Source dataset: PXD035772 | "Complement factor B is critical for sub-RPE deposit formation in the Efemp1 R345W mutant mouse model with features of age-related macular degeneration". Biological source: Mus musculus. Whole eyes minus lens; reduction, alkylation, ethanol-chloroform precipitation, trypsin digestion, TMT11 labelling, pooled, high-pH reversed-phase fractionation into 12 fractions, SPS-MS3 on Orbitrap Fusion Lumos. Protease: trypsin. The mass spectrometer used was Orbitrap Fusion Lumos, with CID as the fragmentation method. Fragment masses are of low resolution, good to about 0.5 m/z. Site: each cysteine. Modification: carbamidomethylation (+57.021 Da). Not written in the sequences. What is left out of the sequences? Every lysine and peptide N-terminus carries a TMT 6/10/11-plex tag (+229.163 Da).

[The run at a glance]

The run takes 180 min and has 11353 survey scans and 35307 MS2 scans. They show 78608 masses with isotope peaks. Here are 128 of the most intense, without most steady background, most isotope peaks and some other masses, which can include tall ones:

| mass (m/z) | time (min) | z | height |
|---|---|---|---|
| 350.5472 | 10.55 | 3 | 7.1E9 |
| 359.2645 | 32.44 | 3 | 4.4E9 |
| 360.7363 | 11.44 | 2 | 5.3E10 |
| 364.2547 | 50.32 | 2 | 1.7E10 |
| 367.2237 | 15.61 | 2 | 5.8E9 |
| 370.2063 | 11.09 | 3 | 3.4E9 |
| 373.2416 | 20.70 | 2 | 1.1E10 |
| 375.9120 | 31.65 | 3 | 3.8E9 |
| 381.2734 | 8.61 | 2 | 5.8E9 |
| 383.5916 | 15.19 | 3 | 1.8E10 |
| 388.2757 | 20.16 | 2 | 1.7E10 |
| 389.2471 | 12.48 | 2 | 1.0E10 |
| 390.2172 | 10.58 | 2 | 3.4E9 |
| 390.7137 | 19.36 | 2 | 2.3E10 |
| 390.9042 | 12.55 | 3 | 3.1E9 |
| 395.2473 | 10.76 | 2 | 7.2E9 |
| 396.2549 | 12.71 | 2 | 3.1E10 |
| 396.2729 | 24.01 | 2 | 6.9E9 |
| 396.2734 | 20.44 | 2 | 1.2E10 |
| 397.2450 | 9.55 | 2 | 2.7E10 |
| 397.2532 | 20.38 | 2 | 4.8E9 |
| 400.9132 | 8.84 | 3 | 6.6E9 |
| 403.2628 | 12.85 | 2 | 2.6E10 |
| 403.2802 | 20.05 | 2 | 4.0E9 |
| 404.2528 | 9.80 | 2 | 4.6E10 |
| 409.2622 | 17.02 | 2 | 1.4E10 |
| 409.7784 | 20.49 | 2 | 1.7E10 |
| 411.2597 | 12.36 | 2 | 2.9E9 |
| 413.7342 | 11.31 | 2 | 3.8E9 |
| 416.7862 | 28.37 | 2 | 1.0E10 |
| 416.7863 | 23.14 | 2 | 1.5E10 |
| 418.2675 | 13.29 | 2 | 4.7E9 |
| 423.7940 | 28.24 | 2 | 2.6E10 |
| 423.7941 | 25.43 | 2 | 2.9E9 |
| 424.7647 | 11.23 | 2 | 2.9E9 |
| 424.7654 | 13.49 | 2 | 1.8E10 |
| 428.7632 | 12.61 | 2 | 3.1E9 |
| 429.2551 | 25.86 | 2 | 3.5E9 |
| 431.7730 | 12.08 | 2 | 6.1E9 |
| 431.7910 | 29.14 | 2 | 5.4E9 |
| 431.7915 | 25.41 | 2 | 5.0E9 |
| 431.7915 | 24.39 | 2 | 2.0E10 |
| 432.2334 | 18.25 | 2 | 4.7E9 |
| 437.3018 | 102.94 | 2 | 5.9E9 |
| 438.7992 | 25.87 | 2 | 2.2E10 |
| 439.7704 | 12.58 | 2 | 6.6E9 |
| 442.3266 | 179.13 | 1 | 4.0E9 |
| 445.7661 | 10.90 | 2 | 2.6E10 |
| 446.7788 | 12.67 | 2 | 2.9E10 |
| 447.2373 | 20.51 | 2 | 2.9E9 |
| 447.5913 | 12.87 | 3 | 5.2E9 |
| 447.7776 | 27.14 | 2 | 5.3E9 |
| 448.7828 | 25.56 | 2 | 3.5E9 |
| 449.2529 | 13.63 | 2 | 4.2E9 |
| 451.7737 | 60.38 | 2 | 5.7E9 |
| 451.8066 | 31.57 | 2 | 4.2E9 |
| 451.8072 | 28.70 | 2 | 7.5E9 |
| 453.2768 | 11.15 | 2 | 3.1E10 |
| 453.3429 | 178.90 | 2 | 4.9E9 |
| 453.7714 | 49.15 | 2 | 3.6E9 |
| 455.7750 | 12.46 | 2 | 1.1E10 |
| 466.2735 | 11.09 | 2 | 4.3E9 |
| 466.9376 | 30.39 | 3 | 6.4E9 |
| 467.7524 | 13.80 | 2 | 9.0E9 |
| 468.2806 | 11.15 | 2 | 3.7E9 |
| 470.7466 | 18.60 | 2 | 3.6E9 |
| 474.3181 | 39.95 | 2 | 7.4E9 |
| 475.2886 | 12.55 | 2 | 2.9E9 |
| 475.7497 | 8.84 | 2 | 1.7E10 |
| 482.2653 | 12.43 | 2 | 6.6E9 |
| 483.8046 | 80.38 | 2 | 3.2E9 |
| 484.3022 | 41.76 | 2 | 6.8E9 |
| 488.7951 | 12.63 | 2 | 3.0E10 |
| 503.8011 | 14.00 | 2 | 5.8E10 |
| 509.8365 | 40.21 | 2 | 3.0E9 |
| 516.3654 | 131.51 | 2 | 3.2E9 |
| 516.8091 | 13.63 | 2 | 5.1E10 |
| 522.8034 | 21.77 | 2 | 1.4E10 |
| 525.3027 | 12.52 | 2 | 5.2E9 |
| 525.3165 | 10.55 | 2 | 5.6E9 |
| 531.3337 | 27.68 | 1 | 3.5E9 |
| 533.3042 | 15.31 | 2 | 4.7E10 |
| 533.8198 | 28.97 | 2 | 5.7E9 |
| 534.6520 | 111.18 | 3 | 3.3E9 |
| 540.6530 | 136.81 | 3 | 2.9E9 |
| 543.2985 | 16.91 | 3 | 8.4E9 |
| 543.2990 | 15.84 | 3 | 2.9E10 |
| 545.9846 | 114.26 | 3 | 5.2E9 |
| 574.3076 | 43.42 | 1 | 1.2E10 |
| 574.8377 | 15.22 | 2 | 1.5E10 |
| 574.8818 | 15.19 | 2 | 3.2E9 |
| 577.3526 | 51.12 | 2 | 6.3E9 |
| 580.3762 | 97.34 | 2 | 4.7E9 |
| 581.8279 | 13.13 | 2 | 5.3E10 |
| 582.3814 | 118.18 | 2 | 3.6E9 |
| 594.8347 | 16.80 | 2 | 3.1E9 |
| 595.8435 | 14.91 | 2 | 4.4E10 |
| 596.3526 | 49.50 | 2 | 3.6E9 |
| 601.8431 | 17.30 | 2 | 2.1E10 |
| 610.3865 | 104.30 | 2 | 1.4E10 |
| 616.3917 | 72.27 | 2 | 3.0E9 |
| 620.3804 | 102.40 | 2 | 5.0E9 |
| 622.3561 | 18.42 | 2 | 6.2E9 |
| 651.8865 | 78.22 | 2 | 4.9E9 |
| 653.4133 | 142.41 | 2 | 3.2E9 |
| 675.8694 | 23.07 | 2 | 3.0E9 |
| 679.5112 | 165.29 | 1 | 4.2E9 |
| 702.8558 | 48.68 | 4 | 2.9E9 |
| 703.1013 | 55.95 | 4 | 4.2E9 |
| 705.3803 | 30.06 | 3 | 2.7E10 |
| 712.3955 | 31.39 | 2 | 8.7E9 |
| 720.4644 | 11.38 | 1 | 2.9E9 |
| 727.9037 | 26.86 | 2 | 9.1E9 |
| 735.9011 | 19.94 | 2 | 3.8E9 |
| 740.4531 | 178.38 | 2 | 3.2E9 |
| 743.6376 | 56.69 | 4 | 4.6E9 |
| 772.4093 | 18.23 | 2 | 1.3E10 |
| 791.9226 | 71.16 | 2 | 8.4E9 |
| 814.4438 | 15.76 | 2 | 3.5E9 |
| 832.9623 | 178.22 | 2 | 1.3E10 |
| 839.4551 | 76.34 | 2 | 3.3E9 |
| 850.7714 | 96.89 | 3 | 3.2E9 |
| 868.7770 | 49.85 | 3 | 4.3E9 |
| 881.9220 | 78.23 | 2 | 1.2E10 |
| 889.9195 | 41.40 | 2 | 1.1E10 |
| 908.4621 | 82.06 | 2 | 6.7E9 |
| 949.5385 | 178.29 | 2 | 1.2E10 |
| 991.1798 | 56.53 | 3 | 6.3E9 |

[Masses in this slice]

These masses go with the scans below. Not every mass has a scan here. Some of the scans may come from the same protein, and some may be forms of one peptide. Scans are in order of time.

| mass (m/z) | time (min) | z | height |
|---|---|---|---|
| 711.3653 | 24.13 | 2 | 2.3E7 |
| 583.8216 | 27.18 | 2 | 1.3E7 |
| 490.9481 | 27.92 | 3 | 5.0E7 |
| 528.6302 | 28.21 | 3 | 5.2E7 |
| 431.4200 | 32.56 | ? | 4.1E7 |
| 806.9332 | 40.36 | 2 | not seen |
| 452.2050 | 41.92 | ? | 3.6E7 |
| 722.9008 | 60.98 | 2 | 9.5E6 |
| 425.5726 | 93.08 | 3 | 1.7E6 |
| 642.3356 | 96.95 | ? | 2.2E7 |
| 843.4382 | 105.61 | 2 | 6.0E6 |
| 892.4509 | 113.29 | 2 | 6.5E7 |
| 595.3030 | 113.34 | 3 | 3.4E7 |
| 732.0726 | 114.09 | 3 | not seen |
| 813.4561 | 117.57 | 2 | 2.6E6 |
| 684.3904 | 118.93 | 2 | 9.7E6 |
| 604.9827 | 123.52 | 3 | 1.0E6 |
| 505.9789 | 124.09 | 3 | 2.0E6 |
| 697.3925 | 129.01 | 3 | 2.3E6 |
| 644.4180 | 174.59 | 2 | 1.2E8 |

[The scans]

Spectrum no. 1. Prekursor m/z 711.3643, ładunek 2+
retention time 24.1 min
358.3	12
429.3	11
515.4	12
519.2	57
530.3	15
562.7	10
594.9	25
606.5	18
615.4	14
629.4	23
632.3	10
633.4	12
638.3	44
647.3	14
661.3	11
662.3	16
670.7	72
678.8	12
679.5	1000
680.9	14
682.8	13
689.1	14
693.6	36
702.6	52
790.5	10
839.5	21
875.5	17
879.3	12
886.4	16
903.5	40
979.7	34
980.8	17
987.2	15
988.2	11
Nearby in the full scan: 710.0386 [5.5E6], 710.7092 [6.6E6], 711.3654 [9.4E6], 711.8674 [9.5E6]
Fragment annotation:
- y5, 519.2
- b5, 903.5
- b8(2+) +PST, 594.9
- b9(2+) +S, 638.3
- precursor-H2O(2+), 702.6
What it could be:
- REQM[Oxidation]LPSTSQ - 90%
Source protein: Acylglycerol kinase, mitochondrial (Agk, Q9ESW4)

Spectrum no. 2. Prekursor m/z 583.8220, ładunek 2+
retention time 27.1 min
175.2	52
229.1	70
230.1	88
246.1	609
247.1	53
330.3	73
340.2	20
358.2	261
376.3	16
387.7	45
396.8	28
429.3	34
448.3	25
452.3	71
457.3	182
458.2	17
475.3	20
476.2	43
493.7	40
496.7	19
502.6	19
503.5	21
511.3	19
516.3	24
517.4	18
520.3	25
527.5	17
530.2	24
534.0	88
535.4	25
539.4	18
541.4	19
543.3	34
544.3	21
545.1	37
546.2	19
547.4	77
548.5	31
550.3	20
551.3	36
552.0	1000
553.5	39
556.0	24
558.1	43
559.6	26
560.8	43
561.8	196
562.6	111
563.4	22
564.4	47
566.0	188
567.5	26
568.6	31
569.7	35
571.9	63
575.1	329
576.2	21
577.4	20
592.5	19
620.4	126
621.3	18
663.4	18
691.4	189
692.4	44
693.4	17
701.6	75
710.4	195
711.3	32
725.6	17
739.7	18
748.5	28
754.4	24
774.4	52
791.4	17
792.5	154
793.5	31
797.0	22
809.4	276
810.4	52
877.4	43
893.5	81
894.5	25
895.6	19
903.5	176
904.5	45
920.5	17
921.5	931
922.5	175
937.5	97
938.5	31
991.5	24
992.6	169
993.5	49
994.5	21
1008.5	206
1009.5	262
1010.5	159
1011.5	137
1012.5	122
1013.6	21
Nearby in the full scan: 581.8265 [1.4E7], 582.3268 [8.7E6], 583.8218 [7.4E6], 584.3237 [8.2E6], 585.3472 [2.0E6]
Fragment annotation:
- y1 +R, 175.2
- y2 +A, 246.1
- y4 +TE, 476.2
- y5 +A, 547.4
- y6 +Y, 710.4
- y7 +V, 809.4
- b1 +Q, 358.2
- b2 +V, 457.3
- b3 +Y, 620.4
- b4 +A, 691.4
- b5 +T, 792.5
- b6 +E, 921.5
- b7 +A, 992.6
- y2-NH3, 229.1
- b5-H2O, 774.4
- b6-H2O, 903.5
- a1, 330.3
- a2, 429.3
- a6, 893.5
- precursor-H2O(2+), 575.1
- y5+i, 548.5
- b3+i, 621.3
- y6+i, 711.3
- b5+i, 793.5
- y7+i, 810.4
- b6+i, 922.5
- b7+i, 993.5
What it could be:
- QVYATEAR - 99%
Source protein: Multiple epidermal growth factor-like domains protein 6 (Megf6, Q80V70)

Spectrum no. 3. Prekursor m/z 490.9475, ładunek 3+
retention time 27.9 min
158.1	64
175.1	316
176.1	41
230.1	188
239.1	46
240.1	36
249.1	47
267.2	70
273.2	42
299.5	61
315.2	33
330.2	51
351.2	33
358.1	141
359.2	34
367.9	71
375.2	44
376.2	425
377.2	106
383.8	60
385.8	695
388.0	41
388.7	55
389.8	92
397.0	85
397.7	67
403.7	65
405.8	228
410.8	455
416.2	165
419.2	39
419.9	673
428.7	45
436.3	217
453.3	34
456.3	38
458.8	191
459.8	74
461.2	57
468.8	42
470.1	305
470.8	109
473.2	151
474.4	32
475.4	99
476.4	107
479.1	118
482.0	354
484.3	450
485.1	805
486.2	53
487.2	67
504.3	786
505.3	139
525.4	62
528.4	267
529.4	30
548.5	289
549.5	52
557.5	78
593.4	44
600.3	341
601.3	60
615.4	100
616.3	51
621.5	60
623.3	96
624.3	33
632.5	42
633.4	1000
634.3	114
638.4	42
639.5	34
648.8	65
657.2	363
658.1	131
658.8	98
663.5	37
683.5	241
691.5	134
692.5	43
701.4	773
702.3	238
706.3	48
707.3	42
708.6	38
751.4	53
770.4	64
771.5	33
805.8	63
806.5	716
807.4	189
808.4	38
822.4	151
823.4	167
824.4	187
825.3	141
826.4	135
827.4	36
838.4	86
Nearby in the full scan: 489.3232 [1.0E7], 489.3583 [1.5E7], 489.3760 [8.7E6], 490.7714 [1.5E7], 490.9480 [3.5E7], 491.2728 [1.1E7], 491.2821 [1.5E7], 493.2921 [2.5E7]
Fragment annotation:
- y1 +K, 376.2
- y2 +Q, 504.3
- y3 +E, 633.4
- y4 +H, 770.4
- y4(2+), 385.8
- y5(2+) +T, 436.3
- y7(2+) +AL, 528.4
- b2 +GE, 416.2
- b4 +AL, 600.3
- b5 +T, 701.4
- b6 +H, 838.4
- b6(2+), 419.9
- b7(2+) +E, 484.3
- b8(2+) +Q, 548.5
- y3-H2O, 615.4
- b6-H2O(2+), 410.8
- b7-H2O(2+), 475.4
- precursor-H2O(3+), 485.1
- y1+i, 377.2
- y2+i, 505.3
- b4+i, 601.3
- y3-H2O+i, 616.3
- y3+i, 634.3
- b5+i, 702.3
- y4+i, 771.5
What it could be:
- GEALTHEQK - 99%
Source protein: Odorant-binding protein 1b (Obp1b, A2AEP0)

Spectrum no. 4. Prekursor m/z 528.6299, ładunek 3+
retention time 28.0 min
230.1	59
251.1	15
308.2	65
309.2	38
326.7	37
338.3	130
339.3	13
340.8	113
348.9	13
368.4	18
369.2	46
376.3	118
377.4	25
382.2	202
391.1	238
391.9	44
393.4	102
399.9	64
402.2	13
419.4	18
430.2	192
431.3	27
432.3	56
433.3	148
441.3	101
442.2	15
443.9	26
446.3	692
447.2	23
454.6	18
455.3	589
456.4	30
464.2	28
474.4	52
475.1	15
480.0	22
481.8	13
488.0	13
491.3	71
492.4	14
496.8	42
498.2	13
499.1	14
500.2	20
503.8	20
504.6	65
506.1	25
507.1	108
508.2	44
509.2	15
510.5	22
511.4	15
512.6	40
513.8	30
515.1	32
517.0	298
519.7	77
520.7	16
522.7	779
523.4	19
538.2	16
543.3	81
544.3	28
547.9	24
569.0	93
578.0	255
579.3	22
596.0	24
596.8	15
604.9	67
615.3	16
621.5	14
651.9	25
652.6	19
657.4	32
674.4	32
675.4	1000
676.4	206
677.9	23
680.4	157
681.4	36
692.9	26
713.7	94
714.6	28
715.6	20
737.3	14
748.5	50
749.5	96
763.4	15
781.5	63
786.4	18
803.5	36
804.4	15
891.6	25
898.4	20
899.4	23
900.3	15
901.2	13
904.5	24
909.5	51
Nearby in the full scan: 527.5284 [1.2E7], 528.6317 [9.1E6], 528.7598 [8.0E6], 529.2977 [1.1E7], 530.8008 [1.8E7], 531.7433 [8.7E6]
Fragment annotation:
- y1 +K, 376.3
- y2 +D, 491.3
- y4 +PS, 675.4
- y4(2+), 338.3
- y5 +Q, 803.5
- y6 +T, 904.5
- y8(2+) +IH, 578.0
- b2 +AE, 430.2
- b3 +I, 543.3
- b4 +H, 680.4
- b4(2+), 340.8
- b5 +T, 781.5
- b5(2+), 391.1
- b6 +Q, 909.5
- b6(2+), 455.3
- b9(2+) +PSD, 604.9
- y5-H2O(2+), 393.4
- y8-H2O(2+), 569.0
- b5-H2O(2+), 382.2
- b6-H2O(2+), 446.3
- precursor-H2O(3+), 522.7
- y1+i, 377.4
- b2+i, 431.3
- y2+i, 492.4
- b3+i, 544.3
- y4+i, 676.4
- b4+i, 681.4
- y5+i, 804.4
What it could be:
- AEIHTQPSDK - 99%
Source protein: Uncharacterized protein (Q8BR82)

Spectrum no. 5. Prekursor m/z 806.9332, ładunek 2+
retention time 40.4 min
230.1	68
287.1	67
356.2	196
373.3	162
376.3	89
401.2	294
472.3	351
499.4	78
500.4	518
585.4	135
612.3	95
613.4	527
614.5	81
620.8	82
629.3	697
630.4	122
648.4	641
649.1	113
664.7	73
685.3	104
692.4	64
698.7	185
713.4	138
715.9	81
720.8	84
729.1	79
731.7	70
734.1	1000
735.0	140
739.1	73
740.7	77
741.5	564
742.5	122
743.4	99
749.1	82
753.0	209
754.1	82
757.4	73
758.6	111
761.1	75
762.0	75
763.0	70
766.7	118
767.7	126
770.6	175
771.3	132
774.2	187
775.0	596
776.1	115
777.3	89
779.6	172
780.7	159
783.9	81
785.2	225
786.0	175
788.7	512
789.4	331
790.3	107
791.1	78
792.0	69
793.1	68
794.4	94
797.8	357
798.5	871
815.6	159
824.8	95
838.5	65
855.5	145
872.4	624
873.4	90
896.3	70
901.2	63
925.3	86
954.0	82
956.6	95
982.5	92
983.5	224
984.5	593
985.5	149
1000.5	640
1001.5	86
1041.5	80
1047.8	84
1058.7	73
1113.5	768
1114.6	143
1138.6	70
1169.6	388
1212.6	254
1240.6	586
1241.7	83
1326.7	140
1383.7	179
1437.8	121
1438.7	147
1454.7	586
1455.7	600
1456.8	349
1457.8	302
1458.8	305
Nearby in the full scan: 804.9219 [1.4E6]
Fragment annotation:
- y6, 629.3
- y9 +GGE, 872.4
- y10 +Q, 1000.5
- y11 +I, 1113.5
- y12 +V, 1212.6
- y13 +N, 1326.7
- b1 +G, 287.1
- b2 +N, 401.2
- b3 +V, 500.4
- b4 +I, 613.4
- b5 +Q, 741.5
- b7 +GG, 855.5
- b8 +E, 984.5
- b9 +G, 1041.5
- b10 +Q, 1169.6
- b11 +A, 1240.6
- b13 +PT, 1438.7
- y3-NH3, 356.2
- y6-NH3, 612.3
- y10-H2O, 982.5
- y10-NH3, 983.5
- b7-NH3, 838.5
- a3, 472.3
- a4, 585.4
- a5, 713.4
- a8, 956.6
- y3 or a2, 373.3
- precursor-H2O(2+), 797.8
- b4+i, 614.5
- y6+i, 630.4
- b5+i, 742.5
- y9+i, 873.4
- b8+i, 985.5
- y10+i, 1001.5
- y11+i, 1114.6
- b11+i, 1241.7
What it could be:
- GNVIQGGEGQAPTR - 99%
Source protein: Acetyl-CoA acetyltransferase, mitochondrial (Acat1, Q8QZT1)

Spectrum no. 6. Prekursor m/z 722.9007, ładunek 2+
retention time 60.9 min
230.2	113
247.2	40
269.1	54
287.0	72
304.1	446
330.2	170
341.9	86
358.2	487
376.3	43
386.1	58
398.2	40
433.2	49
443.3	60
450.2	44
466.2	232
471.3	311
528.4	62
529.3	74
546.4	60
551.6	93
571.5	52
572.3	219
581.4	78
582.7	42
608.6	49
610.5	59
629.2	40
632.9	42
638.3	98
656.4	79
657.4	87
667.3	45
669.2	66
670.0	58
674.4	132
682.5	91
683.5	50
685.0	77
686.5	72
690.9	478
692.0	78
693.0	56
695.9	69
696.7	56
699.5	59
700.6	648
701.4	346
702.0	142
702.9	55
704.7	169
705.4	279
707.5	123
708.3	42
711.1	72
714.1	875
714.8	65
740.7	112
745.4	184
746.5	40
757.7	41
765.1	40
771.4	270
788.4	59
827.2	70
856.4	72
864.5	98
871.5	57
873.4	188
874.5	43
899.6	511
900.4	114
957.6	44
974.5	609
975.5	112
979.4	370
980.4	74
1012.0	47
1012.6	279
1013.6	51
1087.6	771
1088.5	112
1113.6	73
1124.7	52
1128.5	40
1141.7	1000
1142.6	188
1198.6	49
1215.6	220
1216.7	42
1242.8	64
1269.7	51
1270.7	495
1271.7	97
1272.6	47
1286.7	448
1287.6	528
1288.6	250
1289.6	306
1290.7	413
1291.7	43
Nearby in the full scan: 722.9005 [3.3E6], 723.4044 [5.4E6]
Fragment annotation:
- y2 +ER, 304.1
- y3 +E, 433.2
- y4 +L, 546.4
- y5 +Q, 674.4
- y6 +A, 745.4
- y7 +Q, 873.4
- y8 +T, 974.5
- y9 +L, 1087.6
- b1 +Q, 358.2
- b2 +L, 471.3
- b3 +T, 572.3
- b5 +QA, 771.4
- b6 +Q, 899.6
- b7 +L, 1012.6
- b8 +E, 1141.7
- b9 +E, 1270.7
- y4-H2O, 528.4
- y4-NH3, 529.3
- y5-NH3, 657.4
- y7-NH3, 856.4
- y8-NH3, 957.6
- b4-H2O, 682.5
- b8-NH3, 1124.7
- a1, 330.2
- a2, 443.3
- a6, 871.5
- a8, 1113.6
- precursor-H2O(2+), 714.1
- y6+i, 746.5
- y7+i, 874.5
- b6+i, 900.4
- y8+i, 975.5
- b7+i, 1013.6
- y9+i, 1088.5
- b8+i, 1142.6
- b9+i, 1271.7
What it could be:
- QLTQAQLEER - 99%
Source protein: Caveolae-associated protein 1 (Cavin1, O54724)

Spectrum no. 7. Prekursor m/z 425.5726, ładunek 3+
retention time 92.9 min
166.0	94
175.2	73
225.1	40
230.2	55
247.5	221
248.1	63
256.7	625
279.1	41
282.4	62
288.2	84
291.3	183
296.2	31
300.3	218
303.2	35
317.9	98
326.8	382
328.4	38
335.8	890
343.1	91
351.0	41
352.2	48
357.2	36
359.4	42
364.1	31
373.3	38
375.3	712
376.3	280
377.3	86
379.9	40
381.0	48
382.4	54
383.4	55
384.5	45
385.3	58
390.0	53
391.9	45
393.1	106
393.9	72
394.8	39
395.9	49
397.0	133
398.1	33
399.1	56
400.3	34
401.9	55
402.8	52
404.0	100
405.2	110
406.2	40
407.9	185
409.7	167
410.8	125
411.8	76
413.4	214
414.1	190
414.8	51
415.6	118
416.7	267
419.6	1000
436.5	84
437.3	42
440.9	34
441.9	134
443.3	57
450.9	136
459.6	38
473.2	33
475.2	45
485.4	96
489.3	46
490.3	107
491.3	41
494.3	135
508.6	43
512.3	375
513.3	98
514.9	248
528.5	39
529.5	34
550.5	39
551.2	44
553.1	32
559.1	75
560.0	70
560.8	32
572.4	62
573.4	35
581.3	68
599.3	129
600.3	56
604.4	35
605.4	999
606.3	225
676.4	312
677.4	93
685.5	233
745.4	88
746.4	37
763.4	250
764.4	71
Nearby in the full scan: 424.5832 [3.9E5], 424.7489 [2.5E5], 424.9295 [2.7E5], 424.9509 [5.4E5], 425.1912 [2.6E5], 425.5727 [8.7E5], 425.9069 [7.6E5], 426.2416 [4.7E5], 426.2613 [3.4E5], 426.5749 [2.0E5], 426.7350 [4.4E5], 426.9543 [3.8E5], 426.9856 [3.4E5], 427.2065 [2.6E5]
Fragment annotation:
- y1 +R, 175.2
- y2 +L, 288.2
- y3 +S, 375.3
- y4 +H, 512.3
- y4(2+), 256.7
- y5 +S, 599.3
- y5(2+), 300.3
- y6(2+) +A, 335.8
- y7(2+) +D, 393.1
- b2 +LF, 490.3
- b3 +D, 605.4
- b4 +A, 676.4
- b5 +S, 763.4
- b6(2+) +H, 450.9
- b5-H2O, 745.4
- b6-H2O(2+), 441.9
- b7-H2O(2+), 485.4
- b7(2+) or y4-H2O, 494.3
- precursor-H2O(3+), 419.6
- b2+i, 491.3
- y4+i, 513.3
- y5+i, 600.3
- b3+i, 606.3
- b4+i, 677.4
- b5-H2O+i, 746.4
- b5+i, 764.4
What it could be:
- LFDASHSLR - 99%
Source protein: Bromodomain adjacent to zinc finger domain protein 2B (Baz2b, A2AUY4)

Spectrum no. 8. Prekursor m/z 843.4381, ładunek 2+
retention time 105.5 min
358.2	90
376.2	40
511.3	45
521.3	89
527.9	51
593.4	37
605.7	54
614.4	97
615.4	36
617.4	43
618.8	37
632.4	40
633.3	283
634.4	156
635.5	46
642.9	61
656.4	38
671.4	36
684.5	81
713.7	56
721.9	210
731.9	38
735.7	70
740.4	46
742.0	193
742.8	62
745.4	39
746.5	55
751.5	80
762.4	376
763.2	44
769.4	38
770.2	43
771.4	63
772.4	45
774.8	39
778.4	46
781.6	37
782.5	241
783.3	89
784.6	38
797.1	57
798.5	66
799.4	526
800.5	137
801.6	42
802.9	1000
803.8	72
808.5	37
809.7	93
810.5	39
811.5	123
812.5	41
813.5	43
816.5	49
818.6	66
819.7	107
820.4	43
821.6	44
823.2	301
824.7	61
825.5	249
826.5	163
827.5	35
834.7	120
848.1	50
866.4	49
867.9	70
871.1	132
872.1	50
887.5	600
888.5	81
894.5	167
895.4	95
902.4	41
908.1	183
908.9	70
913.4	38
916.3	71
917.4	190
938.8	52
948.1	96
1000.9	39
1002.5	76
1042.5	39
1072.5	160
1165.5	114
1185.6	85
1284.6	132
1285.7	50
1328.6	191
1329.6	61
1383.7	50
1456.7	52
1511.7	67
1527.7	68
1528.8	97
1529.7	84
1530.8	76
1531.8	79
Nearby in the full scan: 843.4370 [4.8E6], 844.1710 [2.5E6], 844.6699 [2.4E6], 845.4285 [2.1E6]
Fragment annotation:
- y6, 614.4
- y9 +GSE, 887.5
- y10 +D, 1002.5
- y11 +Y, 1165.5
- y12 +Y, 1328.6
- b1 +Q, 358.2
- b2 +Y, 521.3
- b3 +Y, 684.5
- b4 +D, 799.4
- b7 +GSE, 1072.5
- b8 +I, 1185.6
- b9 +V, 1284.6
- b10 +V, 1383.7
- b12 +AG, 1511.7
- y8-NH3, 813.5
- a3, 656.4
- a4, 771.4
- precursor-H2O(2+), 834.7
- y6+i, 615.4
- b4+i, 800.5
- y9+i, 888.5
- b9+i, 1285.7
- y12+i, 1329.6
What it could be:
- QYYDGSEIVVAGR - 99%
Source protein: Inter-alpha-trypsin inhibitor heavy chain H1 (Itih1, Q61702)

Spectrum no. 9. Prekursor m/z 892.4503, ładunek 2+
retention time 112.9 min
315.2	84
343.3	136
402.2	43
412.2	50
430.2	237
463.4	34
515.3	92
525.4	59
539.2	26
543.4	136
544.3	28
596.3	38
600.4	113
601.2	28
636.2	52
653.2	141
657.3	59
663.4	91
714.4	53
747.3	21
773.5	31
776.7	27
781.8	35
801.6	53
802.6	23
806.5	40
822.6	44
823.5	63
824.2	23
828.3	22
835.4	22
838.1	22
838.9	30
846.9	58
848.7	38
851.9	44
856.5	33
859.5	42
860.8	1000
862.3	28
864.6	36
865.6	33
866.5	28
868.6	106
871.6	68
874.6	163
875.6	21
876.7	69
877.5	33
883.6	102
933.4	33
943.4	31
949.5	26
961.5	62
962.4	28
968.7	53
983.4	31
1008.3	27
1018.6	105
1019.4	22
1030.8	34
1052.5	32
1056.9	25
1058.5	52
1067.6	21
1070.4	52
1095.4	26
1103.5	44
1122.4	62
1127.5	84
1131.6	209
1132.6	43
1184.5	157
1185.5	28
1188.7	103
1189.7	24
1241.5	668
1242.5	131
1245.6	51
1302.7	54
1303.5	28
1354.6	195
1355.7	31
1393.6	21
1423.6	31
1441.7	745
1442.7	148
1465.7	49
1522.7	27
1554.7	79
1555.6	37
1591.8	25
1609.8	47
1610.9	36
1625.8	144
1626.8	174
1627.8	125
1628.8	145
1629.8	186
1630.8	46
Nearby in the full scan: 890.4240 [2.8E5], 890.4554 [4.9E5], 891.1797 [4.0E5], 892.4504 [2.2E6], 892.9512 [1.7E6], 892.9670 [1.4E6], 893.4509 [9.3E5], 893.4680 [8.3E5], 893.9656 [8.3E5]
Fragment annotation:
- y5, 539.2
- y6 +G, 596.3
- y7 +G, 653.2
- y9 +GI, 823.5
- y10 +C, 983.4
- y11 +S, 1070.4
- y12 +G, 1127.5
- y13 +G, 1184.5
- y14 +G, 1241.5
- y15 +I, 1354.6
- y16 +S, 1441.7
- b1 +I, 343.3
- b2 +S, 430.2
- b3 +I, 543.4
- b4 +G, 600.4
- b5 +G, 657.3
- b6 +G, 714.4
- b7 +S, 801.6
- b8 +C, 961.5
- b9 +G, 1018.6
- b10 +I, 1131.6
- b11 +G, 1188.7
- b12 +G, 1245.6
- b13 +G, 1302.7
- b14 +Y, 1465.7
- b15 +G, 1522.7
- b16 +S, 1609.8
- y9-NH3, 806.5
- y11-H2O, 1052.5
- y16-H2O, 1423.6
- b3-H2O, 525.4
- b16-H2O, 1591.8
- a1, 315.2
- a3, 515.3
- a7, 773.5
- precursor-H2O(2+), 883.6
- b3+i, 544.3
- b4+i, 601.2
- b7+i, 802.6
- b8+i, 962.4
- b9+i, 1019.4
- b10+i, 1132.6
- y13+i, 1185.5
- b11+i, 1189.7
- y14+i, 1242.5
- b13+i, 1303.5
- y15+i, 1355.7
- y16+i, 1442.7
- b16+i, 1610.9
What it could be:
- ISIGGGSCGIGGGYGSR - 99%
Source protein: Keratin, type II cytoskeletal 6A (Krt6a, P50446) (or a close relative)

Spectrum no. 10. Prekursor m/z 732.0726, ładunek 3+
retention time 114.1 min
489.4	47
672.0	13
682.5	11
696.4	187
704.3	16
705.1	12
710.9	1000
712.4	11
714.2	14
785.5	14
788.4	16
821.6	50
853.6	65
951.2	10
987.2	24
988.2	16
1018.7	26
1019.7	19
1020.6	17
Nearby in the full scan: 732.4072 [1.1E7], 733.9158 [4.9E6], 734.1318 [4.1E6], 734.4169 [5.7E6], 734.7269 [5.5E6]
Fragment annotation:
- y2 +LK, 489.4
- b14(2+), 853.6
- y13-H2O(2+), 821.6
What it could be:
- GFTM[Oxidation]QQAAGLRPSDLK - 60%
Source protein: Retinaldehyde-binding protein 1 (Rlbp1, Q9Z275), if the peptide is right

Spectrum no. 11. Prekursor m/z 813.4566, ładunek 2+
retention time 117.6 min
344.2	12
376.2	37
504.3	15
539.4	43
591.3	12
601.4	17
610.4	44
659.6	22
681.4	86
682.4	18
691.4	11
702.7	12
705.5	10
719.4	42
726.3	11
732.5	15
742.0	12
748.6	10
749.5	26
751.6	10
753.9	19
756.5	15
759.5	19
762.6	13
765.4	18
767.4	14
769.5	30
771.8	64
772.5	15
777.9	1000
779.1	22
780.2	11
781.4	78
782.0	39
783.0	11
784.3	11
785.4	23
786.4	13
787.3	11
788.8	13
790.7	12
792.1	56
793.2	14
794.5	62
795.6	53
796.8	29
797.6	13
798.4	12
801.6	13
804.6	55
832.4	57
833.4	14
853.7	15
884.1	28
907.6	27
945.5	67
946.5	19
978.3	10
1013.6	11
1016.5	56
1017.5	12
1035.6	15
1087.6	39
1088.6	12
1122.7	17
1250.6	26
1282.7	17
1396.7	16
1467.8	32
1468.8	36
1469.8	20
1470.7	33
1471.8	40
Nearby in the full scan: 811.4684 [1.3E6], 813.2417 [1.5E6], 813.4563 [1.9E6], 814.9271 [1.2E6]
Fragment annotation:
- y1 +K, 376.2
- y2 +Y, 539.4
- y3 +A, 610.4
- y4 +A, 681.4
- y5 +I, 794.5
- y6 +L, 907.6
- b4, 719.4
- b5 +L, 832.4
- b6 +I, 945.5
- b7 +A, 1016.5
- b8 +A, 1087.6
- b9 +Y, 1250.6
- precursor-H2O(2+), 804.6
- y4+i, 682.4
- b5+i, 833.4
- b6+i, 946.5
- b7+i, 1017.5
- b8+i, 1088.6
What it could be:
- NCSQLIAAYK - 99%
Source protein: E3 ubiquitin-protein ligase HECTD1 (Hectd1, Q69ZR2)

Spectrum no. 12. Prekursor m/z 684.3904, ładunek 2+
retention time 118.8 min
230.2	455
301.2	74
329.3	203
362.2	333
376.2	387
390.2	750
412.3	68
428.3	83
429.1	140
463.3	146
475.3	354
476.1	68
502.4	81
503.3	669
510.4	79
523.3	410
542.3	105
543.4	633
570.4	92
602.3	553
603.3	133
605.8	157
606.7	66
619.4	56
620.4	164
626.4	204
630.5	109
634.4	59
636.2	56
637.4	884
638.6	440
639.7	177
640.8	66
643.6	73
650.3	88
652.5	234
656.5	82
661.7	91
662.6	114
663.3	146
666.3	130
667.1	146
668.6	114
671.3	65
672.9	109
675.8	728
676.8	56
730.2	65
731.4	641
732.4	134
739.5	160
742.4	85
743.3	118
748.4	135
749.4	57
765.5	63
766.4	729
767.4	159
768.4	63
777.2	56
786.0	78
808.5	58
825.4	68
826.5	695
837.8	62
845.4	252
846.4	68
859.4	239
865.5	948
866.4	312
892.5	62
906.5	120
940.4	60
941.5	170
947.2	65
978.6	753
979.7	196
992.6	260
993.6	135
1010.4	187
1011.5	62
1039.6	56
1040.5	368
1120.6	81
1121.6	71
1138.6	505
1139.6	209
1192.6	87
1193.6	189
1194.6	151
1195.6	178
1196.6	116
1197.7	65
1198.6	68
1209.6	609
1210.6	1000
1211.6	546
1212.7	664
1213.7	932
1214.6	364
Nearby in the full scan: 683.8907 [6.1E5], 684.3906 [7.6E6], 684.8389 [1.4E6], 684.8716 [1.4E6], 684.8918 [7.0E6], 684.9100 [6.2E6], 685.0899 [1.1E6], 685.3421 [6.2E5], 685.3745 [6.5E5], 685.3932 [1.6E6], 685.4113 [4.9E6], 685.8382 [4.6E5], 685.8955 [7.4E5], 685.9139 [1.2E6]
Fragment annotation:
- y1 +K, 376.2
- y2 +F, 523.3
- y3 +N, 637.4
- y4 +E, 766.4
- y5 +V, 865.5
- y6 +I, 978.6
- b1 +C, 390.2
- b2 +I, 503.3
- b3 +V, 602.3
- b4 +E, 731.4
- b5 +N, 845.4
- b6 +F, 992.6
- y3-H2O, 619.4
- y3-NH3, 620.4
- y4-H2O, 748.4
- a1, 362.2
- a2, 475.3
- b3+i, 603.3
- y3+i, 638.6
- b4+i, 732.4
- y4+i, 767.4
- b5+i, 846.4
- y5+i, 866.4
- y6+i, 979.7
- b6+i, 993.6
What it could be:
- CIVENFK - 99%
Source protein: Retinaldehyde-binding protein 1 (Rlbp1, Q9Z275)

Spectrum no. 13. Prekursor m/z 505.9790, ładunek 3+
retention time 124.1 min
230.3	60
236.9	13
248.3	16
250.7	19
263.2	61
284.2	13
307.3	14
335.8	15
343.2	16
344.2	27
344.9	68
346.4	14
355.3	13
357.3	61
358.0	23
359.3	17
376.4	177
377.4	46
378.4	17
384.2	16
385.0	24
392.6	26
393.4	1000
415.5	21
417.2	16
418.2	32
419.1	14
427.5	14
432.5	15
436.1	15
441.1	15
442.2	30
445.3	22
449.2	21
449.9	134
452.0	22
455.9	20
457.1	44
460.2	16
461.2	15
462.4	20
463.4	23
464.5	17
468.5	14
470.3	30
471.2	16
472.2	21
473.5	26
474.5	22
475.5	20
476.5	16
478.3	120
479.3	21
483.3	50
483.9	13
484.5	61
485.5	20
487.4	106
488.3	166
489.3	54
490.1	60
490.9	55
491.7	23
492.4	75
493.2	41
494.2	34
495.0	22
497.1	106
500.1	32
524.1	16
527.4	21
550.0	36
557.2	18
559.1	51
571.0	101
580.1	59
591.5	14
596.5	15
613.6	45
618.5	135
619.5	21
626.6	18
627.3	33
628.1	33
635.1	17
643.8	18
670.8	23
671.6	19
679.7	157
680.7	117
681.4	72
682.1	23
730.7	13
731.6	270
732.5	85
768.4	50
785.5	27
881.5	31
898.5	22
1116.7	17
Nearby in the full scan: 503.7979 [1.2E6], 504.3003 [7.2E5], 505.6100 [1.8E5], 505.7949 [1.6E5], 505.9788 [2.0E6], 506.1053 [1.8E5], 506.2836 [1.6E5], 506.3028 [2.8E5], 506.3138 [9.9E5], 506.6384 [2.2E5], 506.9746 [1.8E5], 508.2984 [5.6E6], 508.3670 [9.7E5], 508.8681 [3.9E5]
Fragment annotation:
- y1 +K, 376.4
- y3 +LE, 618.5
- y4 +L, 731.6
- b3 +RNL, 613.6
- b5 +GD, 785.5
- b5(2+), 393.4
- b6 +L, 898.5
- b6(2+), 449.9
- b8(2+) +LE, 571.0
- y2-H2O, 487.4
- y2-NH3, 488.3
- y1+i, 377.4
- y2-NH3+i, 489.3
- y3+i, 619.5
- y4+i, 732.5
What it could be:
- RNLGDLLEK - 98%
Source protein: Protein O-glucosyltransferase 3 (Poglut3, G5E897)

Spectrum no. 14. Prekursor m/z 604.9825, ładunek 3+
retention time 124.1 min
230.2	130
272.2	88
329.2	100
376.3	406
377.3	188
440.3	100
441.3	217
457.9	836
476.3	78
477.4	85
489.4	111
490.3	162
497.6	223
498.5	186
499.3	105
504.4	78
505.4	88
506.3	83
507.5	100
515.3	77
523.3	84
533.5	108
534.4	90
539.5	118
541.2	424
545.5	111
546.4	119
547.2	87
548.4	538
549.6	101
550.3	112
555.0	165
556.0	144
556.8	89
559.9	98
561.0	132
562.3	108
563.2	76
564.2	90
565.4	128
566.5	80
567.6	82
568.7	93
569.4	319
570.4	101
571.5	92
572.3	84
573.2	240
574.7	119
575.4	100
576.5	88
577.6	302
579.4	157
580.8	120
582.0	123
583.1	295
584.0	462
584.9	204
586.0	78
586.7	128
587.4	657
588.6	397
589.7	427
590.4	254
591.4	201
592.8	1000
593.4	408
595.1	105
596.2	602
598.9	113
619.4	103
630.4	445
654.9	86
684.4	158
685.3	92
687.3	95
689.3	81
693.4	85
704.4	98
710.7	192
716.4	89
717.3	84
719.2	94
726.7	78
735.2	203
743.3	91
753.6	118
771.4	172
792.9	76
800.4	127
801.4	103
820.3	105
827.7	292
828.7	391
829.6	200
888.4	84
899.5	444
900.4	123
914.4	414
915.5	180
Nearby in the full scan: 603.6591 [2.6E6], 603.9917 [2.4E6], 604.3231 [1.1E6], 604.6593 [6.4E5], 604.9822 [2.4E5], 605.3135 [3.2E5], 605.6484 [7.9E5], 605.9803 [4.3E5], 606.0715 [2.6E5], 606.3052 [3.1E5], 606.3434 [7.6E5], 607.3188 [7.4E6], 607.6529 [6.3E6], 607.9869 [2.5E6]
Fragment annotation:
- y2 +PR, 272.2
- y3 +G, 329.2
- y5 +M[Oxidation]V, 575.4
- y6 +E, 704.4
- y8 +PL, 914.4
- y8(2+), 457.9
- y10(2+) +SQ, 565.4
- b2 +PL, 440.3
- b3 +E, 569.4
- b4 +D, 684.4
- b6 +SQ, 899.5
- b10(2+), 693.4
- a3, 541.2
- y12(2+) or y6-NH3, 687.3
- b5 or b12(2+), 771.4
- b3+i, 570.4
- b4+i, 685.3
- b6+i, 900.4
- y8+i, 915.5
What it could be:
- PLEDSQPLEM[Oxidation]VGPR - 95%
Source protein: Inter-alpha-trypsin inhibitor heavy chain H1 (Itih1, Q61702)

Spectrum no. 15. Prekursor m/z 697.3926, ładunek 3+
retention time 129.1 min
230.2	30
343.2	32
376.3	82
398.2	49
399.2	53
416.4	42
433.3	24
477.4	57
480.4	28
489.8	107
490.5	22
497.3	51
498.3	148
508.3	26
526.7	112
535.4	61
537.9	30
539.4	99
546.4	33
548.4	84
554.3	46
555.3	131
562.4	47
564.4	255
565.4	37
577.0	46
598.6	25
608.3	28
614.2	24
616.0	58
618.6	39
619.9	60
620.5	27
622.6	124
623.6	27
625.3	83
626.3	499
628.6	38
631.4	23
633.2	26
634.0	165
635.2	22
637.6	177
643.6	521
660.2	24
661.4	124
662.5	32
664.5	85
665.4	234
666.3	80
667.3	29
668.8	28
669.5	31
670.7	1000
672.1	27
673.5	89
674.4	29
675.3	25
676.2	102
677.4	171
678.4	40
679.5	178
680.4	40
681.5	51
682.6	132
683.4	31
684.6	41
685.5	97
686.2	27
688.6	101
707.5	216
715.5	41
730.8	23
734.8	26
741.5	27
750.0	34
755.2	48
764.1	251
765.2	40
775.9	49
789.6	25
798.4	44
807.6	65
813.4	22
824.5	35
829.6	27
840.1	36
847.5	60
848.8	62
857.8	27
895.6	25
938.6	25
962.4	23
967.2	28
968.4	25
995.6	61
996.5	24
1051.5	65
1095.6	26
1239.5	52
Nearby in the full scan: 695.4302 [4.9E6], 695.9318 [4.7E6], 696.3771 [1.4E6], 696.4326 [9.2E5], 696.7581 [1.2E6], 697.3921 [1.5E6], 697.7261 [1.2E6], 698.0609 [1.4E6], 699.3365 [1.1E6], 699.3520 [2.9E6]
Fragment annotation:
- y1 +K, 376.3
- y2 +T, 477.4
- y3 +S, 564.4
- y4 +I, 677.4
- y6 +NF, 938.6
- y7 +G, 995.6
- y7(2+), 498.3
- b1 +L, 343.2
- b2 +H, 480.4
- b3 +Q, 608.3
- b6 +DTA, 895.6
- b8 +TV, 1095.6
- b11(2+) +GNF, 707.5
- b12(2+) +I, 764.1
- y3-H2O, 546.4
- y10(2+) or b10(2+), 634.0
- y3+i, 565.4
- y4+i, 678.4
What it could be:
- LHQDTATVGNFISTK - 99%
Source protein: Protein-glutamine gamma-glutamyltransferase 5 (Tgm5, Q9D7I9)

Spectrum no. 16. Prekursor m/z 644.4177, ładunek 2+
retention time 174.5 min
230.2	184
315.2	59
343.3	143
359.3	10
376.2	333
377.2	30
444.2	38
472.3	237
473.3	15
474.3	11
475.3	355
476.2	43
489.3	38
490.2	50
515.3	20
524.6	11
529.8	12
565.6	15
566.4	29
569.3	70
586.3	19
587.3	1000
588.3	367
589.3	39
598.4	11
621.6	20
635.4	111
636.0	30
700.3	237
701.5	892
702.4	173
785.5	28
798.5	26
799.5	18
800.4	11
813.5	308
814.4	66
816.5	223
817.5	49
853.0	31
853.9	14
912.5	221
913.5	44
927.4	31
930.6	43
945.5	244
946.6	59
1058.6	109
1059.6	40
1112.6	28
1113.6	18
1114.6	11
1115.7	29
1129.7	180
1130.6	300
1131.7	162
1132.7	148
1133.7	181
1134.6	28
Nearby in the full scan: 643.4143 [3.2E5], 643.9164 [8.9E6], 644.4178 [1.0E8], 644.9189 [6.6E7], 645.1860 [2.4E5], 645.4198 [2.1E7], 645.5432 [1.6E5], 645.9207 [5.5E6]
Fragment annotation:
- y1 +K, 376.2
- y2 +V, 475.3
- y4 +LI, 701.5
- y5 +D, 816.5
- y6 +E, 945.5
- b1 +L, 343.3
- b2 +E, 472.3
- b3 +D, 587.3
- b4 +L, 700.3
- b5 +I, 813.5
- b6 +V, 912.5
- y5-H2O, 798.5
- y6-H2O, 927.4
- b3-H2O, 569.3
- a1, 315.2
- a2, 444.2
- a5, 785.5
- precursor-H2O(2+), 635.4
- y1+i, 377.2
- b2+i, 473.3
- y2+i, 476.2
- y4+i, 702.4
- b5+i, 814.4
- y5+i, 817.5
- b6+i, 913.5
- y6+i, 946.6
What it could be:
- LEDLIVK - 99%
Source protein: Acetyl-CoA acetyltransferase, mitochondrial (Acat1, Q8QZT1)

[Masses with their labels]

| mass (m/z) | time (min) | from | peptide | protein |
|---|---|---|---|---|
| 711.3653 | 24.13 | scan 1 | REQM[Oxidation]LPSTSQ | Agk |
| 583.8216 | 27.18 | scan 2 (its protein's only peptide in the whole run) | QVYATEAR | Megf6 (rests on one peptide) |
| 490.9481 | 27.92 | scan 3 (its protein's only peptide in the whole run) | GEALTHEQK | Obp1b (rests on one peptide) |
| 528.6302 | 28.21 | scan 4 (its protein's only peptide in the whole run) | AEIHTQPSDK | Uncharacterized protein (Q8BR82) (rests on one peptide) |
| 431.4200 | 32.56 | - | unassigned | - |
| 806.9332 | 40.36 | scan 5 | GNVIQGGEGQAPTR | Acat1 |
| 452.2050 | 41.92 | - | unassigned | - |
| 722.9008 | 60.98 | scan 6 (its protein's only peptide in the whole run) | QLTQAQLEER | Cavin1 (rests on one peptide) |
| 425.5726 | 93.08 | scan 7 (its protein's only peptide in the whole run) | LFDASHSLR | Baz2b (rests on one peptide) |
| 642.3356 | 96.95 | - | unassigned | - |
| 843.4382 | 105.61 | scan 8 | QYYDGSEIVVAGR | Itih1 |
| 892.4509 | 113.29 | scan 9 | ISIGGGSCGIGGGYGSR | Krt6a (or a close relative) |
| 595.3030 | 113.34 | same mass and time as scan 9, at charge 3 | ISIGGGSCGIGGGYGSR | Krt6a (or a close relative) |
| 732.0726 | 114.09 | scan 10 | GFTM[Oxidation]QQAAGLRPSDLK (uncertain) | Rlbp1, if the peptide is right |
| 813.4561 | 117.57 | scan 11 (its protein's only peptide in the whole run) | NCSQLIAAYK | Hectd1 (rests on one peptide) |
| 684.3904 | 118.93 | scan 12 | CIVENFK | Rlbp1 |
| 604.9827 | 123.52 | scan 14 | PLEDSQPLEM[Oxidation]VGPR | Itih1 |
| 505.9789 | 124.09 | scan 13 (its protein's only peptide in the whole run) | RNLGDLLEK | Poglut3 (rests on one peptide) |
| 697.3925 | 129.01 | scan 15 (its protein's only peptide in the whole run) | LHQDTATVGNFISTK | Tgm5 (rests on one peptide) |
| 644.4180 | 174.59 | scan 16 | LEDLIVK | Acat1 |

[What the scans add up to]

- Scans 5 and 16: 2 peptides of Acetyl-CoA acetyltransferase, mitochondrial (Acat1, Q8QZT1). These scans cover residues 89-102 and 172-178 of its 424 residues.
- Scans 8 and 14: 2 peptides of Inter-alpha-trypsin inhibitor heavy chain H1 (Itih1, Q61702). These scans cover residues 499-511 and 624-637 of its 907 residues.